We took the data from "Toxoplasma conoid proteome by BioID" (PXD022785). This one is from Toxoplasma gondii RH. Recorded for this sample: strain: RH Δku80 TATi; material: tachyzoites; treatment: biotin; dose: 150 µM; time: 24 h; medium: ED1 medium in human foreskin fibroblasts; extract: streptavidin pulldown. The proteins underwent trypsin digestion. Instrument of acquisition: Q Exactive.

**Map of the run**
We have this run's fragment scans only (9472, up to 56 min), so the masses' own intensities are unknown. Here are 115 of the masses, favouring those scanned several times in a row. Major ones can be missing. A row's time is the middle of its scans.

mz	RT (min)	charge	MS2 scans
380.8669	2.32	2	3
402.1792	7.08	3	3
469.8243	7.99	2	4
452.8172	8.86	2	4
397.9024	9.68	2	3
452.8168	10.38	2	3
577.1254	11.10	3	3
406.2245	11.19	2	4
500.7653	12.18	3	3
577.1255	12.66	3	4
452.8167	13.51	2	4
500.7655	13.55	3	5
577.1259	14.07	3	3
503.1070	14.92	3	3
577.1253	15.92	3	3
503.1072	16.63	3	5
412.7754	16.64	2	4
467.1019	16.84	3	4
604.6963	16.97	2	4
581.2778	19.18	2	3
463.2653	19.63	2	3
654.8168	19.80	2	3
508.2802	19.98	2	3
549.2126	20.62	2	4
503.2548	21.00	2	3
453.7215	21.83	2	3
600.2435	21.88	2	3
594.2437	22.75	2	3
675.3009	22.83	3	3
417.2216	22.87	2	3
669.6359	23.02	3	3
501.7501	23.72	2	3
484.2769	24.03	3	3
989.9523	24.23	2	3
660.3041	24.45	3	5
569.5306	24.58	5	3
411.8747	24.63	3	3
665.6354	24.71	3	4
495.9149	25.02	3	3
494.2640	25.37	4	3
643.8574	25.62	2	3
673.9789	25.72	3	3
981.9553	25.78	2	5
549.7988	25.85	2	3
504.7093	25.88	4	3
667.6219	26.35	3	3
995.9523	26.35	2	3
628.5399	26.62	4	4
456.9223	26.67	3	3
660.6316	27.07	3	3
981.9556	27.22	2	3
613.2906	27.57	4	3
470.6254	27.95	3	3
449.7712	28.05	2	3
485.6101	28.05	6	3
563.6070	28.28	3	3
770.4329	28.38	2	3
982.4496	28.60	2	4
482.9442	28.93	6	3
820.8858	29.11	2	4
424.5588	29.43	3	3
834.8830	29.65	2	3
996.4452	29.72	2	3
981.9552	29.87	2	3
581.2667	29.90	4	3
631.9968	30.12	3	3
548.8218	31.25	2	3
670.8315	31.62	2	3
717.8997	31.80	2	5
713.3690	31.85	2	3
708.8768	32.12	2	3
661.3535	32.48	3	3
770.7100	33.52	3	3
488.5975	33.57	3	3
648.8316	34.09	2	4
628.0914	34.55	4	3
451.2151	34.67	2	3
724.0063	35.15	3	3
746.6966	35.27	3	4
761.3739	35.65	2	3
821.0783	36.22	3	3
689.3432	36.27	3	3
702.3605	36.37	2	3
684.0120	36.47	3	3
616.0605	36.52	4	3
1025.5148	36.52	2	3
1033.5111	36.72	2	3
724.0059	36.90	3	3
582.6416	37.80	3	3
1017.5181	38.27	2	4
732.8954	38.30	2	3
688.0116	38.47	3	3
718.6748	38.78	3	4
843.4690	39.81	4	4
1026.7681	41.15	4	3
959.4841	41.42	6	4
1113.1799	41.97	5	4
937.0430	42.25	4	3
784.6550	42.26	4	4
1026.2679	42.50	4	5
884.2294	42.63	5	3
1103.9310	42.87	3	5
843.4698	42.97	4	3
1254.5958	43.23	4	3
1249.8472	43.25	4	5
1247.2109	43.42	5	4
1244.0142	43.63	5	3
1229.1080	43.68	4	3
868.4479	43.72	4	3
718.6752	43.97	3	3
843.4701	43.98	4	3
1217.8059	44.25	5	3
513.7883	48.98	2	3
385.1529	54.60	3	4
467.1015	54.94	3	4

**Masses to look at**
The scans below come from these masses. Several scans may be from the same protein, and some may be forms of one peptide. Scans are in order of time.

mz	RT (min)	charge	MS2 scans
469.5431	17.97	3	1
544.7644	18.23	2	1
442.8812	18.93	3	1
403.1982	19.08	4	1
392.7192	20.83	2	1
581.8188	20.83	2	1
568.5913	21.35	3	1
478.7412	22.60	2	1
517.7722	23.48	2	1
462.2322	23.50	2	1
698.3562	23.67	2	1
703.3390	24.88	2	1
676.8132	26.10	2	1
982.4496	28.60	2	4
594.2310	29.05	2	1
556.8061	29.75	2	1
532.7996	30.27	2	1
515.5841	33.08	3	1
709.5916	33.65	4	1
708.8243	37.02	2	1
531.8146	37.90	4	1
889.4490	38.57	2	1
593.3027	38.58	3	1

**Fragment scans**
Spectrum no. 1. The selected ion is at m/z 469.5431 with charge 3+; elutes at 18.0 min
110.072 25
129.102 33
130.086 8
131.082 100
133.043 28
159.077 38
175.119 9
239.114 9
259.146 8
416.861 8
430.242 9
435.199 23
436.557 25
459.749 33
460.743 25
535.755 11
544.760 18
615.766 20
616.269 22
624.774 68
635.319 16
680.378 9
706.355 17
Match: SAC(+57.02)SGHTATVC(+57.02)QK
How sure: high
Other candidates: n/a
Matched peaks:
435.199 → y3
635.319 → y5
706.355 → y6
544.760 → y10++
624.774 → y11++
159.077 → b2
129.102 → y1-H2O
130.086 → y1-NH3
535.755 → y10-H2O++
615.766 → y11-H2O++
616.269 → y11-NH3++
131.082 → a2
239.114 → HT internal
110.072 → Imm-H
133.043 → Imm-C(cam)

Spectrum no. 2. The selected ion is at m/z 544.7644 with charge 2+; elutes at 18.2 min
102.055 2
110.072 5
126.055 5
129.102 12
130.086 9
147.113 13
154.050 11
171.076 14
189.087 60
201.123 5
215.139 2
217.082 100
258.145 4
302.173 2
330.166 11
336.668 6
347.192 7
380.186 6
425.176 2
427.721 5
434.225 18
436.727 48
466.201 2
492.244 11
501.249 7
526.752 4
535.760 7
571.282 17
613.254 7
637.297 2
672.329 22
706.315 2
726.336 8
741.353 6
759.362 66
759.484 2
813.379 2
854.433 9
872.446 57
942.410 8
Match: SELSTHSAEK
How sure: very high
Other candidates: n/a
Matched peaks:
147.113 → y1
347.192 → y3
434.225 → y4
571.282 → y5
672.329 → y6
336.668 → y6++
759.362 → y7
380.186 → y7++
872.446 → y8
436.727 → y8++
501.249 → y9++
217.082 → b2
330.166 → b3
813.379 → b8
942.410 → b9
129.102 → y1-H2O
130.086 → y1-NH3
258.145 → y2-H2O
741.353 → y7-H2O
854.433 → y8-H2O
427.721 → y8-H2O++
492.244 → y9-H2O++
637.297 → b6-H2O
189.087 → a2
302.173 → a3
535.760 → parent-H2O++
201.123 → LS internal
425.176 → HSAE internal
102.055 → Imm-E
110.072 → Imm-H

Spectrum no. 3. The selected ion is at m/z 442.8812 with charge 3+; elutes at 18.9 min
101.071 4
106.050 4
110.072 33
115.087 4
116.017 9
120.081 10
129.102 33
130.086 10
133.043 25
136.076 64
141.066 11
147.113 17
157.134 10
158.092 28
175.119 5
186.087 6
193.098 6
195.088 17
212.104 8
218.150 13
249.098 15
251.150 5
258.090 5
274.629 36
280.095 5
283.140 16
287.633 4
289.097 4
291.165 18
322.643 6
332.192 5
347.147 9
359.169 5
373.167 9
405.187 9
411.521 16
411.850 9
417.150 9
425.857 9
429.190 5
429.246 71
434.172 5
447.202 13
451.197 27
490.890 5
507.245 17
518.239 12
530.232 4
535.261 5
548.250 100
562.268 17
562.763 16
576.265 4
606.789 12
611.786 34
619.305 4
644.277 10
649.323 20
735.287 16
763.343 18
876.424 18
Match: NAQHLNTPC(+57.02)GSK
How sure: high
Other candidates: n/a
Matched peaks:
147.113 → y1
291.165 → y3
548.250 → y5
274.629 → y5++
763.343 → y7
507.245 → y9++
606.789 → y11++
186.087 → b2
451.197 → b4
876.424 → b8
129.102 → y1-H2O
130.086 → y1-NH3
530.232 → y5-H2O
373.167 → y7-H2O++
562.268 → y10-H2O++
562.763 → y10-NH3++
434.172 → b4-NH3
158.092 → a2
251.150 → HL internal
258.090 → PC(+57.02) internal
101.071 → Imm-Q
110.072 → Imm-H
133.043 → Imm-C(cam)
Probable second peptide in the scan: KTC(+57.02)GAC(+57.02)GYPNAK (3+, m/z 442.87): y2 218.150, y3 332.192, y4 429.246, b4 447.202, b5 518.239, b7 735.287

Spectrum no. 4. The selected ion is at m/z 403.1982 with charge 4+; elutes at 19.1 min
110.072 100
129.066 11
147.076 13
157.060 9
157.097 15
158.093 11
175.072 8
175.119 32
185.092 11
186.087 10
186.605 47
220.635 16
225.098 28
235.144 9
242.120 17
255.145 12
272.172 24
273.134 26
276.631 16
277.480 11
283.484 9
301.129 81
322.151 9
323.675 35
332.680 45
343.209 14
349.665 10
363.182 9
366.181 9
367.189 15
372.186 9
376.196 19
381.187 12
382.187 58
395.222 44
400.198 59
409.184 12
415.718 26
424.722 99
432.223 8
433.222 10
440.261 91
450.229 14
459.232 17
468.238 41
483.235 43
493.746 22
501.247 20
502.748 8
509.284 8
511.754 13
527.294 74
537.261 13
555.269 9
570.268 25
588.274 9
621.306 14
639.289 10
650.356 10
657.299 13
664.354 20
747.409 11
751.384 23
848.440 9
Match: HYVTSSSPSHSPAPR
How sure: very high
Other candidates: n/a
Matched peaks:
175.119 → y1
272.172 → y2
343.209 → y3
440.261 → y4
220.635 → y4++
527.294 → y5
664.354 → y6
332.680 → y6++
751.384 → y7
376.196 → y7++
848.440 → y8
424.722 → y8++
283.484 → y8+++
468.238 → y9++
511.754 → y10++
555.269 → y11++
301.129 → b2
400.198 → b3
501.247 → b4
588.274 → b5
158.093 → y1-NH3
255.145 → y2-NH3
509.284 → y5-H2O
323.675 → y6-H2O++
367.189 → y7-H2O++
415.718 → y8-H2O++
459.232 → y9-H2O++
502.748 → y10-H2O++
382.187 → b3-H2O
483.235 → b4-H2O
242.120 → b4-H2O++
570.268 → b5-H2O
657.299 → b6-H2O
273.134 → a2
537.261 → parent+++
147.076 → SS-CO internal
157.060 → SS-H2O internal
157.097 → SP-CO internal
175.072 → SS internal
185.092 → SP internal
225.098 → SH internal
322.151 → PSH internal
409.184 → SPSH internal
110.072 → Imm-H

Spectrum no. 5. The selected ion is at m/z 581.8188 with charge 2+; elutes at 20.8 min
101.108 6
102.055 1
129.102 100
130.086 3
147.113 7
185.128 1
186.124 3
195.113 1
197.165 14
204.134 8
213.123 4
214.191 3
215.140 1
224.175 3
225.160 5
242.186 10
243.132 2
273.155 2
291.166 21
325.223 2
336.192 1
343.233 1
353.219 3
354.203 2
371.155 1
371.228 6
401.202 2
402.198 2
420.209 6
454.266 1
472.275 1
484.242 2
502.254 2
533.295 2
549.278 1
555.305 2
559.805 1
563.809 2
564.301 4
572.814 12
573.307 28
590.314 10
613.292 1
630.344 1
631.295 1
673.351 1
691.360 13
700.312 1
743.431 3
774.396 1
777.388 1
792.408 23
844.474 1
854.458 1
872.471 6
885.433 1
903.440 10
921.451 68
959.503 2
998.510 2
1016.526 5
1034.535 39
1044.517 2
Match: KIETTGLESGK
How sure: very high
Other candidates: n/a
Matched peaks:
147.113 → y1
204.134 → y2
291.166 → y3
420.209 → y4
533.295 → y5
590.314 → y6
691.360 → y7
792.408 → y8
921.451 → y9
1034.535 → y10
242.186 → b2
371.228 → b3
472.275 → b4
630.344 → b6
743.431 → b7
872.471 → b8
959.503 → b9
1016.526 → b10
129.102 → y1-H2O
130.086 → y1-NH3
186.124 → y2-H2O
273.155 → y3-H2O
402.198 → y4-H2O
673.351 → y7-H2O
774.396 → y8-H2O
903.440 → y9-H2O
224.175 → b2-H2O
225.160 → b2-NH3
353.219 → b3-H2O
354.203 → b3-NH3
454.266 → b4-H2O
854.458 → b8-H2O
998.510 → b10-H2O
101.108 → a1
214.191 → a2
343.233 → a3
844.474 → a8
572.814 → parent-H2O++
573.307 → parent-NH3++
215.140 → IE-CO internal
243.132 → IE internal
401.202 → TGLE internal
102.055 → Imm-E

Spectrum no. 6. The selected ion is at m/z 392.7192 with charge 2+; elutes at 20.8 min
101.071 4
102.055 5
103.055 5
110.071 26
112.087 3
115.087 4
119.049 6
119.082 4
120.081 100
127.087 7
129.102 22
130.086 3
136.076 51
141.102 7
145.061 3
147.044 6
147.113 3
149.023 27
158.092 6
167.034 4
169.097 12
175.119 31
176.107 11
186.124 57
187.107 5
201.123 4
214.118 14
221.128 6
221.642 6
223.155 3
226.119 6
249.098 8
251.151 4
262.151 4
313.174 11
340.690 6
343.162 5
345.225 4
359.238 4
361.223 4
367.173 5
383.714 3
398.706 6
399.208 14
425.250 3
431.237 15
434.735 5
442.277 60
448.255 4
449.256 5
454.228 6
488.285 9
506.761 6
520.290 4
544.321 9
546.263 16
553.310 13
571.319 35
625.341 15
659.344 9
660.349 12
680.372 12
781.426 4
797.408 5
Match: NVEPAVR
How sure: high
Other candidates: n/a
Matched peaks:
175.119 → y1
345.225 → y3
442.277 → y4
221.642 → y4++
571.319 → y5
214.118 → b2
343.162 → b3
158.092 → y1-NH3
425.250 → y4-NH3
553.310 → y5-H2O
186.124 → a2
383.714 → parent-H2O++
102.055 → Imm-E
112.087 → Imm-R-NH3

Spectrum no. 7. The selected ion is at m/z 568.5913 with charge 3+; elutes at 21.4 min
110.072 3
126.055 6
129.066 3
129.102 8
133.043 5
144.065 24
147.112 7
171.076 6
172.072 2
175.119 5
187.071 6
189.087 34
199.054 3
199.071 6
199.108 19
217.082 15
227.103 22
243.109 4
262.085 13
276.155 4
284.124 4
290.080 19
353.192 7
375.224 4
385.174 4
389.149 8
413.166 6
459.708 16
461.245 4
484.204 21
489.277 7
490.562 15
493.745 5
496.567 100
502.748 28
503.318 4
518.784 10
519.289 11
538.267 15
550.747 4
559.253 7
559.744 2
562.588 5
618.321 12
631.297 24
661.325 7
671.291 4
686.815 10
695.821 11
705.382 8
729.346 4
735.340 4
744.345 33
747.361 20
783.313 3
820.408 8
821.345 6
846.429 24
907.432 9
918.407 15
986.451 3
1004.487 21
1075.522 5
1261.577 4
Match: DTPEGEAPSDSDKVEK
How sure: very high
Other candidates: n/a
Matched peaks:
147.112 → y1
276.155 → y2
375.224 → y3
503.318 → y4
705.382 → y6
353.192 → y6++
820.408 → y7
907.432 → y8
1004.487 → y9
502.748 → y9++
1075.522 → y10
538.267 → y10++
631.297 → y12++
695.821 → y13++
744.345 → y14++
496.567 → y14+++
217.082 → b2
129.102 → y1-H2O
493.745 → y9-H2O++
686.815 → y13-H2O++
735.340 → y14-H2O++
199.071 → b2-H2O
189.087 → a2
562.588 → parent-H2O+++
284.124 → PEG internal
385.174 → TPEG internal
413.166 → PEGE internal
484.204 → PEGEA internal

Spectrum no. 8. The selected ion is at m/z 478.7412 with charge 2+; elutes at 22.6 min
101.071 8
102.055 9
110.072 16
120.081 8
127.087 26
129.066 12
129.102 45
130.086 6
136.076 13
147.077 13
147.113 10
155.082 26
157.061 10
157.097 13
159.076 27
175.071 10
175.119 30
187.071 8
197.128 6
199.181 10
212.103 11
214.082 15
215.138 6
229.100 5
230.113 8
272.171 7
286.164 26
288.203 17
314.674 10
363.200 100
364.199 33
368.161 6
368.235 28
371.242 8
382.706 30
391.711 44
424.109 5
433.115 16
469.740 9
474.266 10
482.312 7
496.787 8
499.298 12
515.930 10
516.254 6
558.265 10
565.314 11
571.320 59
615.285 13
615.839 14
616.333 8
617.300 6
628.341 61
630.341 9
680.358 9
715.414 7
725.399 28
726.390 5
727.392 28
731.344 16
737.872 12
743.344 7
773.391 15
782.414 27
Match: SSGPGPGELR
How sure: very high
Other candidates: n/a
Matched peaks:
175.119 → y1
288.203 → y2
474.266 → y4
571.320 → y5
286.164 → y5++
628.341 → y6
314.674 → y6++
725.399 → y7
363.200 → y7++
782.414 → y8
391.711 → y8++
175.071 → b2
382.706 → y8-H2O++
157.061 → b2-H2O
214.082 → b3-H2O
147.077 → a2
469.740 → parent-H2O++
127.087 → GP-CO internal
155.082 → GP internal
159.076 → GE-CO internal
187.071 → GE internal
212.103 → GPG internal
102.055 → Imm-E
Probable second peptide in the scan: GRGTADGAGVADETHQEPRPPLR (5+, m/z 478.24): y4 482.312, b6 558.265, b7 615.285, b9 743.344

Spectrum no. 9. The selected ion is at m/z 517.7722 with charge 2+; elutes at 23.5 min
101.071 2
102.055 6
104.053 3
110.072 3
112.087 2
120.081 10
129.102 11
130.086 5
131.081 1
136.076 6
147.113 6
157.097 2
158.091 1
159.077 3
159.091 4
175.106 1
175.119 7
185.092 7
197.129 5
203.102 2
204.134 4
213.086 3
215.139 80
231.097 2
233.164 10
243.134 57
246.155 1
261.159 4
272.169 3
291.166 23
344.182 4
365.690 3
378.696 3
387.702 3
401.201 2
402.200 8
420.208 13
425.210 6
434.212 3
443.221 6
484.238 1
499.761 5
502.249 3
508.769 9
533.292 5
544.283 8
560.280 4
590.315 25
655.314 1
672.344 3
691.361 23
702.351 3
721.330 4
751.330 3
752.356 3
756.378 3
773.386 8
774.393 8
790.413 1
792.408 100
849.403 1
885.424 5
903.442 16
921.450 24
Relative to scan 5, the neutral mass is about 128.09 Da lighter. The peaks in common include that scan's y2, y3, y4, y5, y6, y7, y8 and y9. Shifted by that mass: that scan's b3 to 243.134 (b2 here), b4 to 344.182 (b3 here), b6 to 502.249 (b5 here).
Match: IETTGLESGK
How sure: very high
Other candidates: n/a
Matched peaks:
147.113 → y1
204.134 → y2
291.166 → y3
420.208 → y4
533.292 → y5
590.315 → y6
691.361 → y7
792.408 → y8
921.450 → y9
243.134 → b2
344.182 → b3
502.249 → b5
129.102 → y1-H2O
130.086 → y1-NH3
402.200 → y4-H2O
774.393 → y8-H2O
387.702 → y8-H2O++
903.442 → y9-H2O
484.238 → b5-H2O
215.139 → a2
508.769 → parent-H2O++
131.081 → TG-CO internal
159.077 → TG internal
175.106 → TT-CO internal
185.092 → TT-H2O internal
203.102 → TT internal
213.086 → ET-H2O internal
231.097 → ET internal
401.201 → TGLE internal
102.055 → Imm-E

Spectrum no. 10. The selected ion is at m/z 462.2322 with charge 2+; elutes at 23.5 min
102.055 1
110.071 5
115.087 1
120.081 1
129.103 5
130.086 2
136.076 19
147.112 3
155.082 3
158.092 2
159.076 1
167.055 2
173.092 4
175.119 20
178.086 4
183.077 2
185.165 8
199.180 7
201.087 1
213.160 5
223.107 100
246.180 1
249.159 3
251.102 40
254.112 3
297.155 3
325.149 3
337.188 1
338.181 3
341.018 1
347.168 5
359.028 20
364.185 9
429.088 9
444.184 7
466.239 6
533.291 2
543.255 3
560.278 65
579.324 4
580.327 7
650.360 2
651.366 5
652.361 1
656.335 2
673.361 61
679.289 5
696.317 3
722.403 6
Match: SYIVNGDR
How sure: high
Other candidates: n/a
Matched peaks:
175.119 → y1
347.168 → y3
560.278 → y5
673.361 → y6
337.188 → y6++
251.102 → b2
364.185 → b3
158.092 → y1-NH3
444.184 → y4-NH3
543.255 → y5-NH3
656.335 → y6-NH3
223.107 → a2
185.165 → IV-CO internal
213.160 → IV internal
136.076 → Imm-Y

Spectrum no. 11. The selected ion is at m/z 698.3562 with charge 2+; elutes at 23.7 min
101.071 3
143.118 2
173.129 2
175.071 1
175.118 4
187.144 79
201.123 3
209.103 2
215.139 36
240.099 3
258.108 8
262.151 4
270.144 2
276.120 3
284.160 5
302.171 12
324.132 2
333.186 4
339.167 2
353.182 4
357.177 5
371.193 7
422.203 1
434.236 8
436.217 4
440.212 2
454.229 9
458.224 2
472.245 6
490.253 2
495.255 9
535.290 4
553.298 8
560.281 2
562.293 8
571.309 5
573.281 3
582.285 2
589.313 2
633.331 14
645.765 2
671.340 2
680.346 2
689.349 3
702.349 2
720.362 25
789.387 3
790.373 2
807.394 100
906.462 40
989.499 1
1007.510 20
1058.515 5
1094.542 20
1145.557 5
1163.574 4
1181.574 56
Match: TLSSTVSSAQTASR
How sure: very high
Other candidates: n/a
Matched peaks:
175.118 → y1
262.151 → y2
333.186 → y3
434.236 → y4
562.293 → y5
633.331 → y6
720.362 → y7
807.394 → y8
906.462 → y9
1007.510 → y10
1094.542 → y11
1181.574 → y12
215.139 → b2
302.171 → b3
490.253 → b5
589.313 → b6
702.349 → y7-H2O
789.387 → y8-H2O
790.373 → y8-NH3
989.499 → y10-H2O
495.255 → y10-H2O++
1163.574 → y12-H2O
582.285 → y12-H2O++
284.160 → b3-H2O
371.193 → b4-H2O
472.245 → b5-H2O
571.309 → b6-H2O
187.144 → a2
689.349 → parent-H2O++
173.129 → LS-CO internal
175.071 → SS internal
201.123 → LS internal
258.108 → SST-H2O internal
276.120 → SST internal
101.071 → Imm-Q

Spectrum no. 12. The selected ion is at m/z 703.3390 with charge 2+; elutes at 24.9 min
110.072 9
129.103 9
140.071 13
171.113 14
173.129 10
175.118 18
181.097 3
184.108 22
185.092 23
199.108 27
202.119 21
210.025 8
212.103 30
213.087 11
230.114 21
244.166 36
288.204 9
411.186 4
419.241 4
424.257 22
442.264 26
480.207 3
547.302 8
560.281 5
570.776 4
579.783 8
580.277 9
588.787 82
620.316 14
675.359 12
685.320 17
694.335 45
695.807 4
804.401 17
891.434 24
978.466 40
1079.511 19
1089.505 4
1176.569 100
Match: QTPTSSEQQMLR
How sure: very high
Other candidates: n/a
Matched peaks:
175.118 → y1
288.204 → y2
419.241 → y3
547.302 → y4
675.359 → y5
804.401 → y6
891.434 → y7
978.466 → y8
1079.511 → y9
1176.569 → y10
588.787 → y10++
230.114 → b2
579.783 → y10-H2O++
580.277 → y10-NH3++
212.103 → b2-H2O
213.087 → b2-NH3
411.186 → b4-NH3
202.119 → a2
694.335 → parent-H2O++
171.113 → TP-CO internal
181.097 → TP-H2O internal
199.108 → TP internal

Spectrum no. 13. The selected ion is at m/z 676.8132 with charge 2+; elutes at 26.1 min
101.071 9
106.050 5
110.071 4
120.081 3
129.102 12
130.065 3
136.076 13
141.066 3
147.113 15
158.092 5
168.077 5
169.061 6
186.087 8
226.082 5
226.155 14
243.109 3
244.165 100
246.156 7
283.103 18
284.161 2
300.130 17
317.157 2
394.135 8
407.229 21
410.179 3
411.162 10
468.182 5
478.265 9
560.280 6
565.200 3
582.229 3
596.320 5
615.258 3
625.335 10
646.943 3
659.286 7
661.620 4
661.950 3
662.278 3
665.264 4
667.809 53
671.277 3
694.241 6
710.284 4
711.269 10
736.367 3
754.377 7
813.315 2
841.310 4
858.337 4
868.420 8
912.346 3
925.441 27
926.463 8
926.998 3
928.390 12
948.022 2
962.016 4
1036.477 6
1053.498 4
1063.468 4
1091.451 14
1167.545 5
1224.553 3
Match: QGNQGNEFAYPK
How sure: very high
Other candidates: n/a
Matched peaks:
147.113 → y1
244.165 → y2
407.229 → y3
478.265 → y4
625.335 → y5
754.377 → y6
868.420 → y7
925.441 → y8
1053.498 → y9
1167.545 → y10
1224.553 → y11
186.087 → b2
300.130 → b3
129.102 → y1-H2O
226.155 → y2-H2O
736.367 → y6-H2O
1036.477 → y9-NH3
168.077 → b2-H2O
169.061 → b2-NH3
283.103 → b3-NH3
410.179 → b4-H2O
411.162 → b4-NH3
468.182 → b5-NH3
582.229 → b6-NH3
710.284 → b7-H2O
711.269 → b7-NH3
858.337 → b8-NH3
928.390 → b9-H2O
1091.451 → b10-H2O
101.071 → a1
158.092 → a2
667.809 → parent-H2O++
243.109 → NQ internal
120.081 → Imm-F
136.076 → Imm-Y

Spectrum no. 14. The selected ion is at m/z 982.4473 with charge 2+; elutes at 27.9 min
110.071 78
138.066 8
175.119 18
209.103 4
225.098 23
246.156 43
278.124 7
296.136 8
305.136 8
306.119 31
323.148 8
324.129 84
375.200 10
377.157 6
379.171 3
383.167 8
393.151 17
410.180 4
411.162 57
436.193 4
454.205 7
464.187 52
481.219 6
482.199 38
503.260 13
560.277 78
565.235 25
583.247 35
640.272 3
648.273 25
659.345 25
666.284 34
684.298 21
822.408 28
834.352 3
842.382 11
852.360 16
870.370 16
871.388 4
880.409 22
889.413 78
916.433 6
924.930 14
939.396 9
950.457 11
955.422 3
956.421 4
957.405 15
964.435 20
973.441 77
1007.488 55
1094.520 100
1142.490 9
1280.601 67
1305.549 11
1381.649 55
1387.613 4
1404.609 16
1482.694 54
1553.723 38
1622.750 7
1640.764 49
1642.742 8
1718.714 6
Match: unidentified
Some peaks fit a peptide that may have been co-isolated: NAHSATTWSGQYVGGAEAR (2+, m/z 981.96): y1 175.119, y2 246.156, b3 323.148, y3 375.200, b4 410.180, b5 481.219, y5 503.260, y6 560.277, y7 659.345, y8 822.408, b9 956.421, y10 1007.488, y11 1094.520, y12 1280.601, y13 1381.649, y14 1482.694, y16 1640.764

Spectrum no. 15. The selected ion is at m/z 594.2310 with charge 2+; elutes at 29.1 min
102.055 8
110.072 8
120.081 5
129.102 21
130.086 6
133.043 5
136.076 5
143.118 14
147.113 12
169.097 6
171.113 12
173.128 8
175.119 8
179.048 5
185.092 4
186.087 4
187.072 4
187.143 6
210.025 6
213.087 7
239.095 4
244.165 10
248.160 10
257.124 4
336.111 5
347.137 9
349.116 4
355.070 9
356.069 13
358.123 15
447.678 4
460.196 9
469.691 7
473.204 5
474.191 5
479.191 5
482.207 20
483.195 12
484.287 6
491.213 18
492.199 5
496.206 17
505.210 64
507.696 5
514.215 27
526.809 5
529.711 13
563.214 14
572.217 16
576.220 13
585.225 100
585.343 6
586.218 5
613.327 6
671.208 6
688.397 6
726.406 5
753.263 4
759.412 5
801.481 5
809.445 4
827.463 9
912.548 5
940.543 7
Match: no peptide assigned

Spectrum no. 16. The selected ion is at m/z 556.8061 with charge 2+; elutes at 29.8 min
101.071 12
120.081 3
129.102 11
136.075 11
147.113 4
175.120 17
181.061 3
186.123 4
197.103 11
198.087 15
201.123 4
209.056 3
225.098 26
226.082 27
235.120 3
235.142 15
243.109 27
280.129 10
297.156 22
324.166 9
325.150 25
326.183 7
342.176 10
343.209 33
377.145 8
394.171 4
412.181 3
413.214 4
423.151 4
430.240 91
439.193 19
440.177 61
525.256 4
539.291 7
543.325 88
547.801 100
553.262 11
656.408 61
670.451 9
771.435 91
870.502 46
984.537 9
Match: QNVDLLSPAR
How sure: very high
Other candidates: n/a
Matched peaks:
175.120 → y1
343.209 → y3
430.240 → y4
543.325 → y5
656.408 → y6
771.435 → y7
870.502 → y8
984.537 → y9
243.109 → b2
342.176 → b3
326.183 → y3-NH3
413.214 → y4-NH3
225.098 → b2-H2O
226.082 → b2-NH3
324.166 → b3-H2O
325.150 → b3-NH3
439.193 → b4-H2O
440.177 → b4-NH3
553.262 → b5-NH3
101.071 → a1
547.801 → parent-H2O++
201.123 → LS internal

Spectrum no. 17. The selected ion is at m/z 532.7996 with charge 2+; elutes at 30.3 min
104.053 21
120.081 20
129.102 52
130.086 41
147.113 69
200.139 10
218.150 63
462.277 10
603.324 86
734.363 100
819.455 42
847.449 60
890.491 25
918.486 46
Match: RLFADMLAK
How sure: very high
Other candidates: n/a
Matched peaks:
147.113 → y1
218.150 → y2
462.277 → y4
603.324 → b5
734.363 → b6
847.449 → b7
918.486 → b8
129.102 → y1-H2O
130.086 → y1-NH3
200.139 → y2-H2O
819.455 → a7
890.491 → a8
104.053 → Imm-M
120.081 → Imm-F

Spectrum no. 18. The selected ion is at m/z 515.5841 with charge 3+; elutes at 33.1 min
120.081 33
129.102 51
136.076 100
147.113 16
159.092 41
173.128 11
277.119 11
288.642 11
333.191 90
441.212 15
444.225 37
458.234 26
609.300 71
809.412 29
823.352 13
Match: KTGGNYDSLFEWK
How sure: very high
Other candidates: n/a
Matched peaks:
147.113 → y1
333.191 → y2
609.300 → y4
809.412 → y6
458.234 → b5
823.352 → b8
129.102 → y1-H2O
444.225 → y3-H2O
441.212 → b5-NH3
277.119 → FE internal
120.081 → Imm-F
136.076 → Imm-Y
159.092 → Imm-W

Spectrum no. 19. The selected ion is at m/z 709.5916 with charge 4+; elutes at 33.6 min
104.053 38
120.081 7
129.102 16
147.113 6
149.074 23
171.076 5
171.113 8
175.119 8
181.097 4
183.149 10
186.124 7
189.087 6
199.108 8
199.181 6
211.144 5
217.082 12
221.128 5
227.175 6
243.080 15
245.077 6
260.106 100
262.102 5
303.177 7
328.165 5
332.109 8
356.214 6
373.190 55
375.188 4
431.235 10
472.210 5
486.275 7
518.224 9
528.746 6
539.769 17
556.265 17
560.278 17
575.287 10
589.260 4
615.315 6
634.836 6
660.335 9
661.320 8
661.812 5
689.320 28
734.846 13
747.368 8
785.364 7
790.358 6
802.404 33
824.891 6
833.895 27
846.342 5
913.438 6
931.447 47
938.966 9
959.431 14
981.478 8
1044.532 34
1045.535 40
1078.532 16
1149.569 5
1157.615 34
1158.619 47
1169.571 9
Match: TDDEEAGKIPLPTFGDAPPHSPEWTK
How sure: very high
Other candidates: n/a
Matched peaks:
147.113 → y1
660.335 → y5
747.368 → y6
981.478 → y8
1078.532 → y9
539.769 → y9++
1149.569 → y10
575.287 → y10++
734.846 → y13++
785.364 → y14++
833.895 → y15++
556.265 → y15+++
938.966 → y17++
217.082 → b2
332.109 → b3
846.342 → b8
959.431 → b9
528.746 → b10++
1169.571 → b11
129.102 → y1-H2O
824.891 → y15-H2O++
189.087 → a2
518.224 → PTFGD internal
589.260 → PTFGDA internal
120.081 → Imm-F

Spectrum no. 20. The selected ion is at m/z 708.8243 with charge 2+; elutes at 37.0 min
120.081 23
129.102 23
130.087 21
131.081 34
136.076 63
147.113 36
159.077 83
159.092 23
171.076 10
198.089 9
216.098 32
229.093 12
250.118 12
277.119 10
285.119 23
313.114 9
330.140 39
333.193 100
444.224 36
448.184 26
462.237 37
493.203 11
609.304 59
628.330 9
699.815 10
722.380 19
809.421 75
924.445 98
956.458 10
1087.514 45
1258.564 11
Relative to scan 18, this peptide measures about 128.10 Da lighter. Shared peaks include that scan's y1, y2, y4 and y6. Shifted by that mass: that scan's b5 to 330.140 (b4 here).
Match: TGGNYDSLFEWK
How sure: very high
Other candidates: n/a
Matched peaks:
147.113 → y1
333.193 → y2
462.237 → y3
609.304 → y4
722.380 → y5
809.421 → y6
924.445 → y7
1087.514 → y8
1258.564 → y10
159.077 → b2
216.098 → b3
330.140 → b4
493.203 → b5
129.102 → y1-H2O
130.087 → y1-NH3
444.224 → y3-H2O
198.089 → b3-H2O
313.114 → b4-NH3
131.081 → a2
699.815 → parent-H2O++
229.093 → GGN internal
277.119 → FE internal
120.081 → Imm-F
136.076 → Imm-Y
159.092 → Imm-W

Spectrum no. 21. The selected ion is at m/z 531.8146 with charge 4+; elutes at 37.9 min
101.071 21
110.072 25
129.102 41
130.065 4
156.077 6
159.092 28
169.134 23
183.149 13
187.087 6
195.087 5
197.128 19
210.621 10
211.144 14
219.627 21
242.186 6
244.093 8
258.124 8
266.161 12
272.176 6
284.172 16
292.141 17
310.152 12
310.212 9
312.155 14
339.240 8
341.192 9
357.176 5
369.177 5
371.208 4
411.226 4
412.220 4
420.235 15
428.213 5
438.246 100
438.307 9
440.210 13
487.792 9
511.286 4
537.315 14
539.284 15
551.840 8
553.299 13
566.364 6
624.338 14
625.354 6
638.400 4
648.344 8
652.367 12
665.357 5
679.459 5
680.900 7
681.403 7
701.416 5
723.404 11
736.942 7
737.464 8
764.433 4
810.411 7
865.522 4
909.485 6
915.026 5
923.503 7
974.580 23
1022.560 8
Match: VPVDGALAWLKPLVQVPGHK
How sure: very high
Other candidates: n/a
Matched peaks:
284.172 → y2
341.192 → y3
438.246 → y4
219.627 → y4++
537.315 → y5
974.580 → y9
487.792 → y9++
551.840 → y10++
701.416 → y12++
736.942 → y13++
915.026 → y17++
197.128 → b2
411.226 → b4
539.284 → b6
652.367 → b7
723.404 → b8
909.485 → b9
1022.560 → b10
680.900 → b13++
129.102 → y1-H2O
266.161 → y2-H2O
420.235 → y4-H2O
648.344 → y6-NH3
169.134 → a2
511.286 → a6
183.149 → PL-CO internal
195.087 → GH internal
211.144 → PL internal
242.186 → LK internal
244.093 → DGA internal
258.124 → AW internal
292.141 → PGH internal
310.212 → PLV internal
312.155 → PVD internal
339.240 → LKP internal
357.176 → DGAL internal
369.177 → PVDG internal
371.208 → LAW internal
438.307 → KPLV internal
553.299 → PVDGAL internal
101.071 → Imm-Q
110.072 → Imm-H
159.092 → Imm-W
681.403 → b13++ isotope

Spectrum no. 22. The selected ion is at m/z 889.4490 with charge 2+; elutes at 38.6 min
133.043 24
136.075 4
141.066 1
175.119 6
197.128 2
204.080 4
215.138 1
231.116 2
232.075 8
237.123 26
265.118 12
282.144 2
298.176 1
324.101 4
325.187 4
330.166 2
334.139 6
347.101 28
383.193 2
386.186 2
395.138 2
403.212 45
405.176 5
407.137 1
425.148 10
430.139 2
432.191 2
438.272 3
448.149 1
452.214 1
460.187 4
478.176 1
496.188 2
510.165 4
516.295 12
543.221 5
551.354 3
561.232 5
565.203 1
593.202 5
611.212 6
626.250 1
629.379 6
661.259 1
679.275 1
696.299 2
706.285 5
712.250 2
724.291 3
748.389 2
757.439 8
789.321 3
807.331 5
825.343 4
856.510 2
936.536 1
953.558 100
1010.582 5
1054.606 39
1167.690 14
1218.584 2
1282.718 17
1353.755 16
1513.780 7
Match: TYC(+57.02)ADLTPVQLLPMR
How sure: very high
Other candidates: n/a
Matched peaks:
175.119 → y1
403.212 → y3
516.295 → y4
629.379 → y5
757.439 → y6
856.510 → y7
953.558 → y8
1054.606 → y9
1167.690 → y10
1282.718 → y11
1353.755 → y12
1513.780 → y13
265.118 → b2
425.148 → b3
496.188 → b4
611.212 → b5
724.291 → b6
825.343 → b7
386.186 → y3-NH3
936.536 → y8-NH3
748.389 → y13-H2O++
407.137 → b3-H2O
478.176 → b4-H2O
593.202 → b5-H2O
706.285 → b6-H2O
807.331 → b7-H2O
237.123 → a2
696.299 → a6
197.128 → PV internal
204.080 → C(+57.02)A-CO internal
215.138 → LT internal
232.075 → C(+57.02)A internal
298.176 → TPV internal
324.101 → YC(+57.02) internal
325.187 → PVQ internal
330.166 → DLT internal
347.101 → C(+57.02)AD internal
395.138 → YC(+57.02)A internal
438.272 → PVQL internal
460.187 → C(+57.02)ADL internal
510.165 → YC(+57.02)AD internal
551.354 → PVQLL internal
133.043 → Imm-C(cam)
136.075 → Imm-Y

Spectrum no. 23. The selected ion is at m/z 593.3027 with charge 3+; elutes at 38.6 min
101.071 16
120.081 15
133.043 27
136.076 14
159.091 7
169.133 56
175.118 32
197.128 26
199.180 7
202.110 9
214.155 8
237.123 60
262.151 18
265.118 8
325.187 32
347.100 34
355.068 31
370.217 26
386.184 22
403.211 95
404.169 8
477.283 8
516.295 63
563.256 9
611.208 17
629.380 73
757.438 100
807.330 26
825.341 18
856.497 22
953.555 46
Same neutral mass as scan 22, at another charge and at about the same time. The peaks in common include scan 22's b7, y1, y3, y4, y5, y6, y7 and y8.
Match: TYC(+57.02)ADLTPVQLLPMR
How sure: very high
Other candidates: n/a
Matched peaks:
175.118 → y1
403.211 → y3
202.110 → y3++
516.295 → y4
629.380 → y5
757.438 → y6
856.497 → y7
953.555 → y8
477.283 → y8++
265.118 → b2
611.208 → b5
825.341 → b7
386.184 → y3-NH3
807.330 → b7-H2O
237.123 → a2
169.133 → PV-CO internal
197.128 → PV internal
325.187 → PVQ internal
347.100 → C(+57.02)AD internal
101.071 → Imm-Q
133.043 → Imm-C(cam)
136.076 → Imm-Y

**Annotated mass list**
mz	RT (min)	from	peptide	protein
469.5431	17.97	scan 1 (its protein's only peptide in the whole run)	SAC(+57.02)SGHTATVC(+57.02)QK	Uncharacterized protein (A0A0F7VB72) (rests on one peptide)
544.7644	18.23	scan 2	SELSTHSAEK	Uncharacterized protein (A0A7J6K2K3)
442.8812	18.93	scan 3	NAQHLNTPC(+57.02)GSK	Rhoptry neck protein 8 (B7UDF2)
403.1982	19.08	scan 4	HYVTSSSPSHSPAPR	Uncharacterized protein (A0A7J6K2K3)
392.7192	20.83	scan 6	NVEPAVR	Rhoptry neck protein 8 (B7UDF2)
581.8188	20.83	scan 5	KIETTGLESGK	Uncharacterized protein (A0A7J6K2K3)
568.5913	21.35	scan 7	DTPEGEAPSDSDKVEK	U4/U6 small nuclear ribonucleoprotein, putative (B9QJJ0)
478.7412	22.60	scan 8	SSGPGPGELR	Uncharacterized protein (A0A0F7UZU0)
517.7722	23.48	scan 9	IETTGLESGK	Uncharacterized protein (A0A7J6K2K3)
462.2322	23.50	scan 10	SYIVNGDR	Uncharacterized protein (A0A7J6K2K3)
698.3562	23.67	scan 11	TLSSTVSSAQTASR	Uncharacterized protein (A0A7J6K2K3)
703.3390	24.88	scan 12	QTPTSSEQQMLR	Rhoptry neck protein 8 (B7UDF2)
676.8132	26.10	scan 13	QGNQGNEFAYPK	Uncharacterized protein (A0A7J6K2K3)
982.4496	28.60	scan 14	no label	-
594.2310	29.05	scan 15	no label	-
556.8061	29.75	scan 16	QNVDLLSPAR	Uncharacterized protein (A0A7J6K2K3)
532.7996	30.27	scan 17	RLFADMLAK	Uncharacterized protein (A0A7J6K2K3)
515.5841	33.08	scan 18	KTGGNYDSLFEWK	Uncharacterized protein (A0A7J6K2K3)
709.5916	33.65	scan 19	TDDEEAGKIPLPTFGDAPPHSPEWTK	Uncharacterized protein (A0A7J6K2K3)
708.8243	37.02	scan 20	TGGNYDSLFEWK	Uncharacterized protein (A0A7J6K2K3)
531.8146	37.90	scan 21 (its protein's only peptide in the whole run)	VPVDGALAWLKPLVQVPGHK	Immune mapped protein 2 N-terminal domain-containing protein (B6KAN6) (rests on one peptide)
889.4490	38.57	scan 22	TYC(+57.02)ADLTPVQLLPMR	Uncharacterized protein (A0A7J6K2K3)
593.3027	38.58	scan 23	TYC(+57.02)ADLTPVQLLPMR	Uncharacterized protein (A0A7J6K2K3)

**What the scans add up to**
- Scans 2, 4, 5, 9, 10, 11, 13, 16, 17, 18, 19, 20, 22 and 23: 13 peptides of Uncharacterized protein (TGRH88_075150, A0A7J6K2K3). These scans cover residues 87-100, 174-184, 208-222, 230-252, 272-281, 369-387, 390-415, 418-430 and 438-449 of its 476 residues.
- Scans 3, 6 and 12: 3 peptides of Rhoptry neck protein 8 (TGRH88_017600, B7UDF2). These scans cover residues 1588-1599, 1648-1659 and 2712-2718 of its 2980 residues.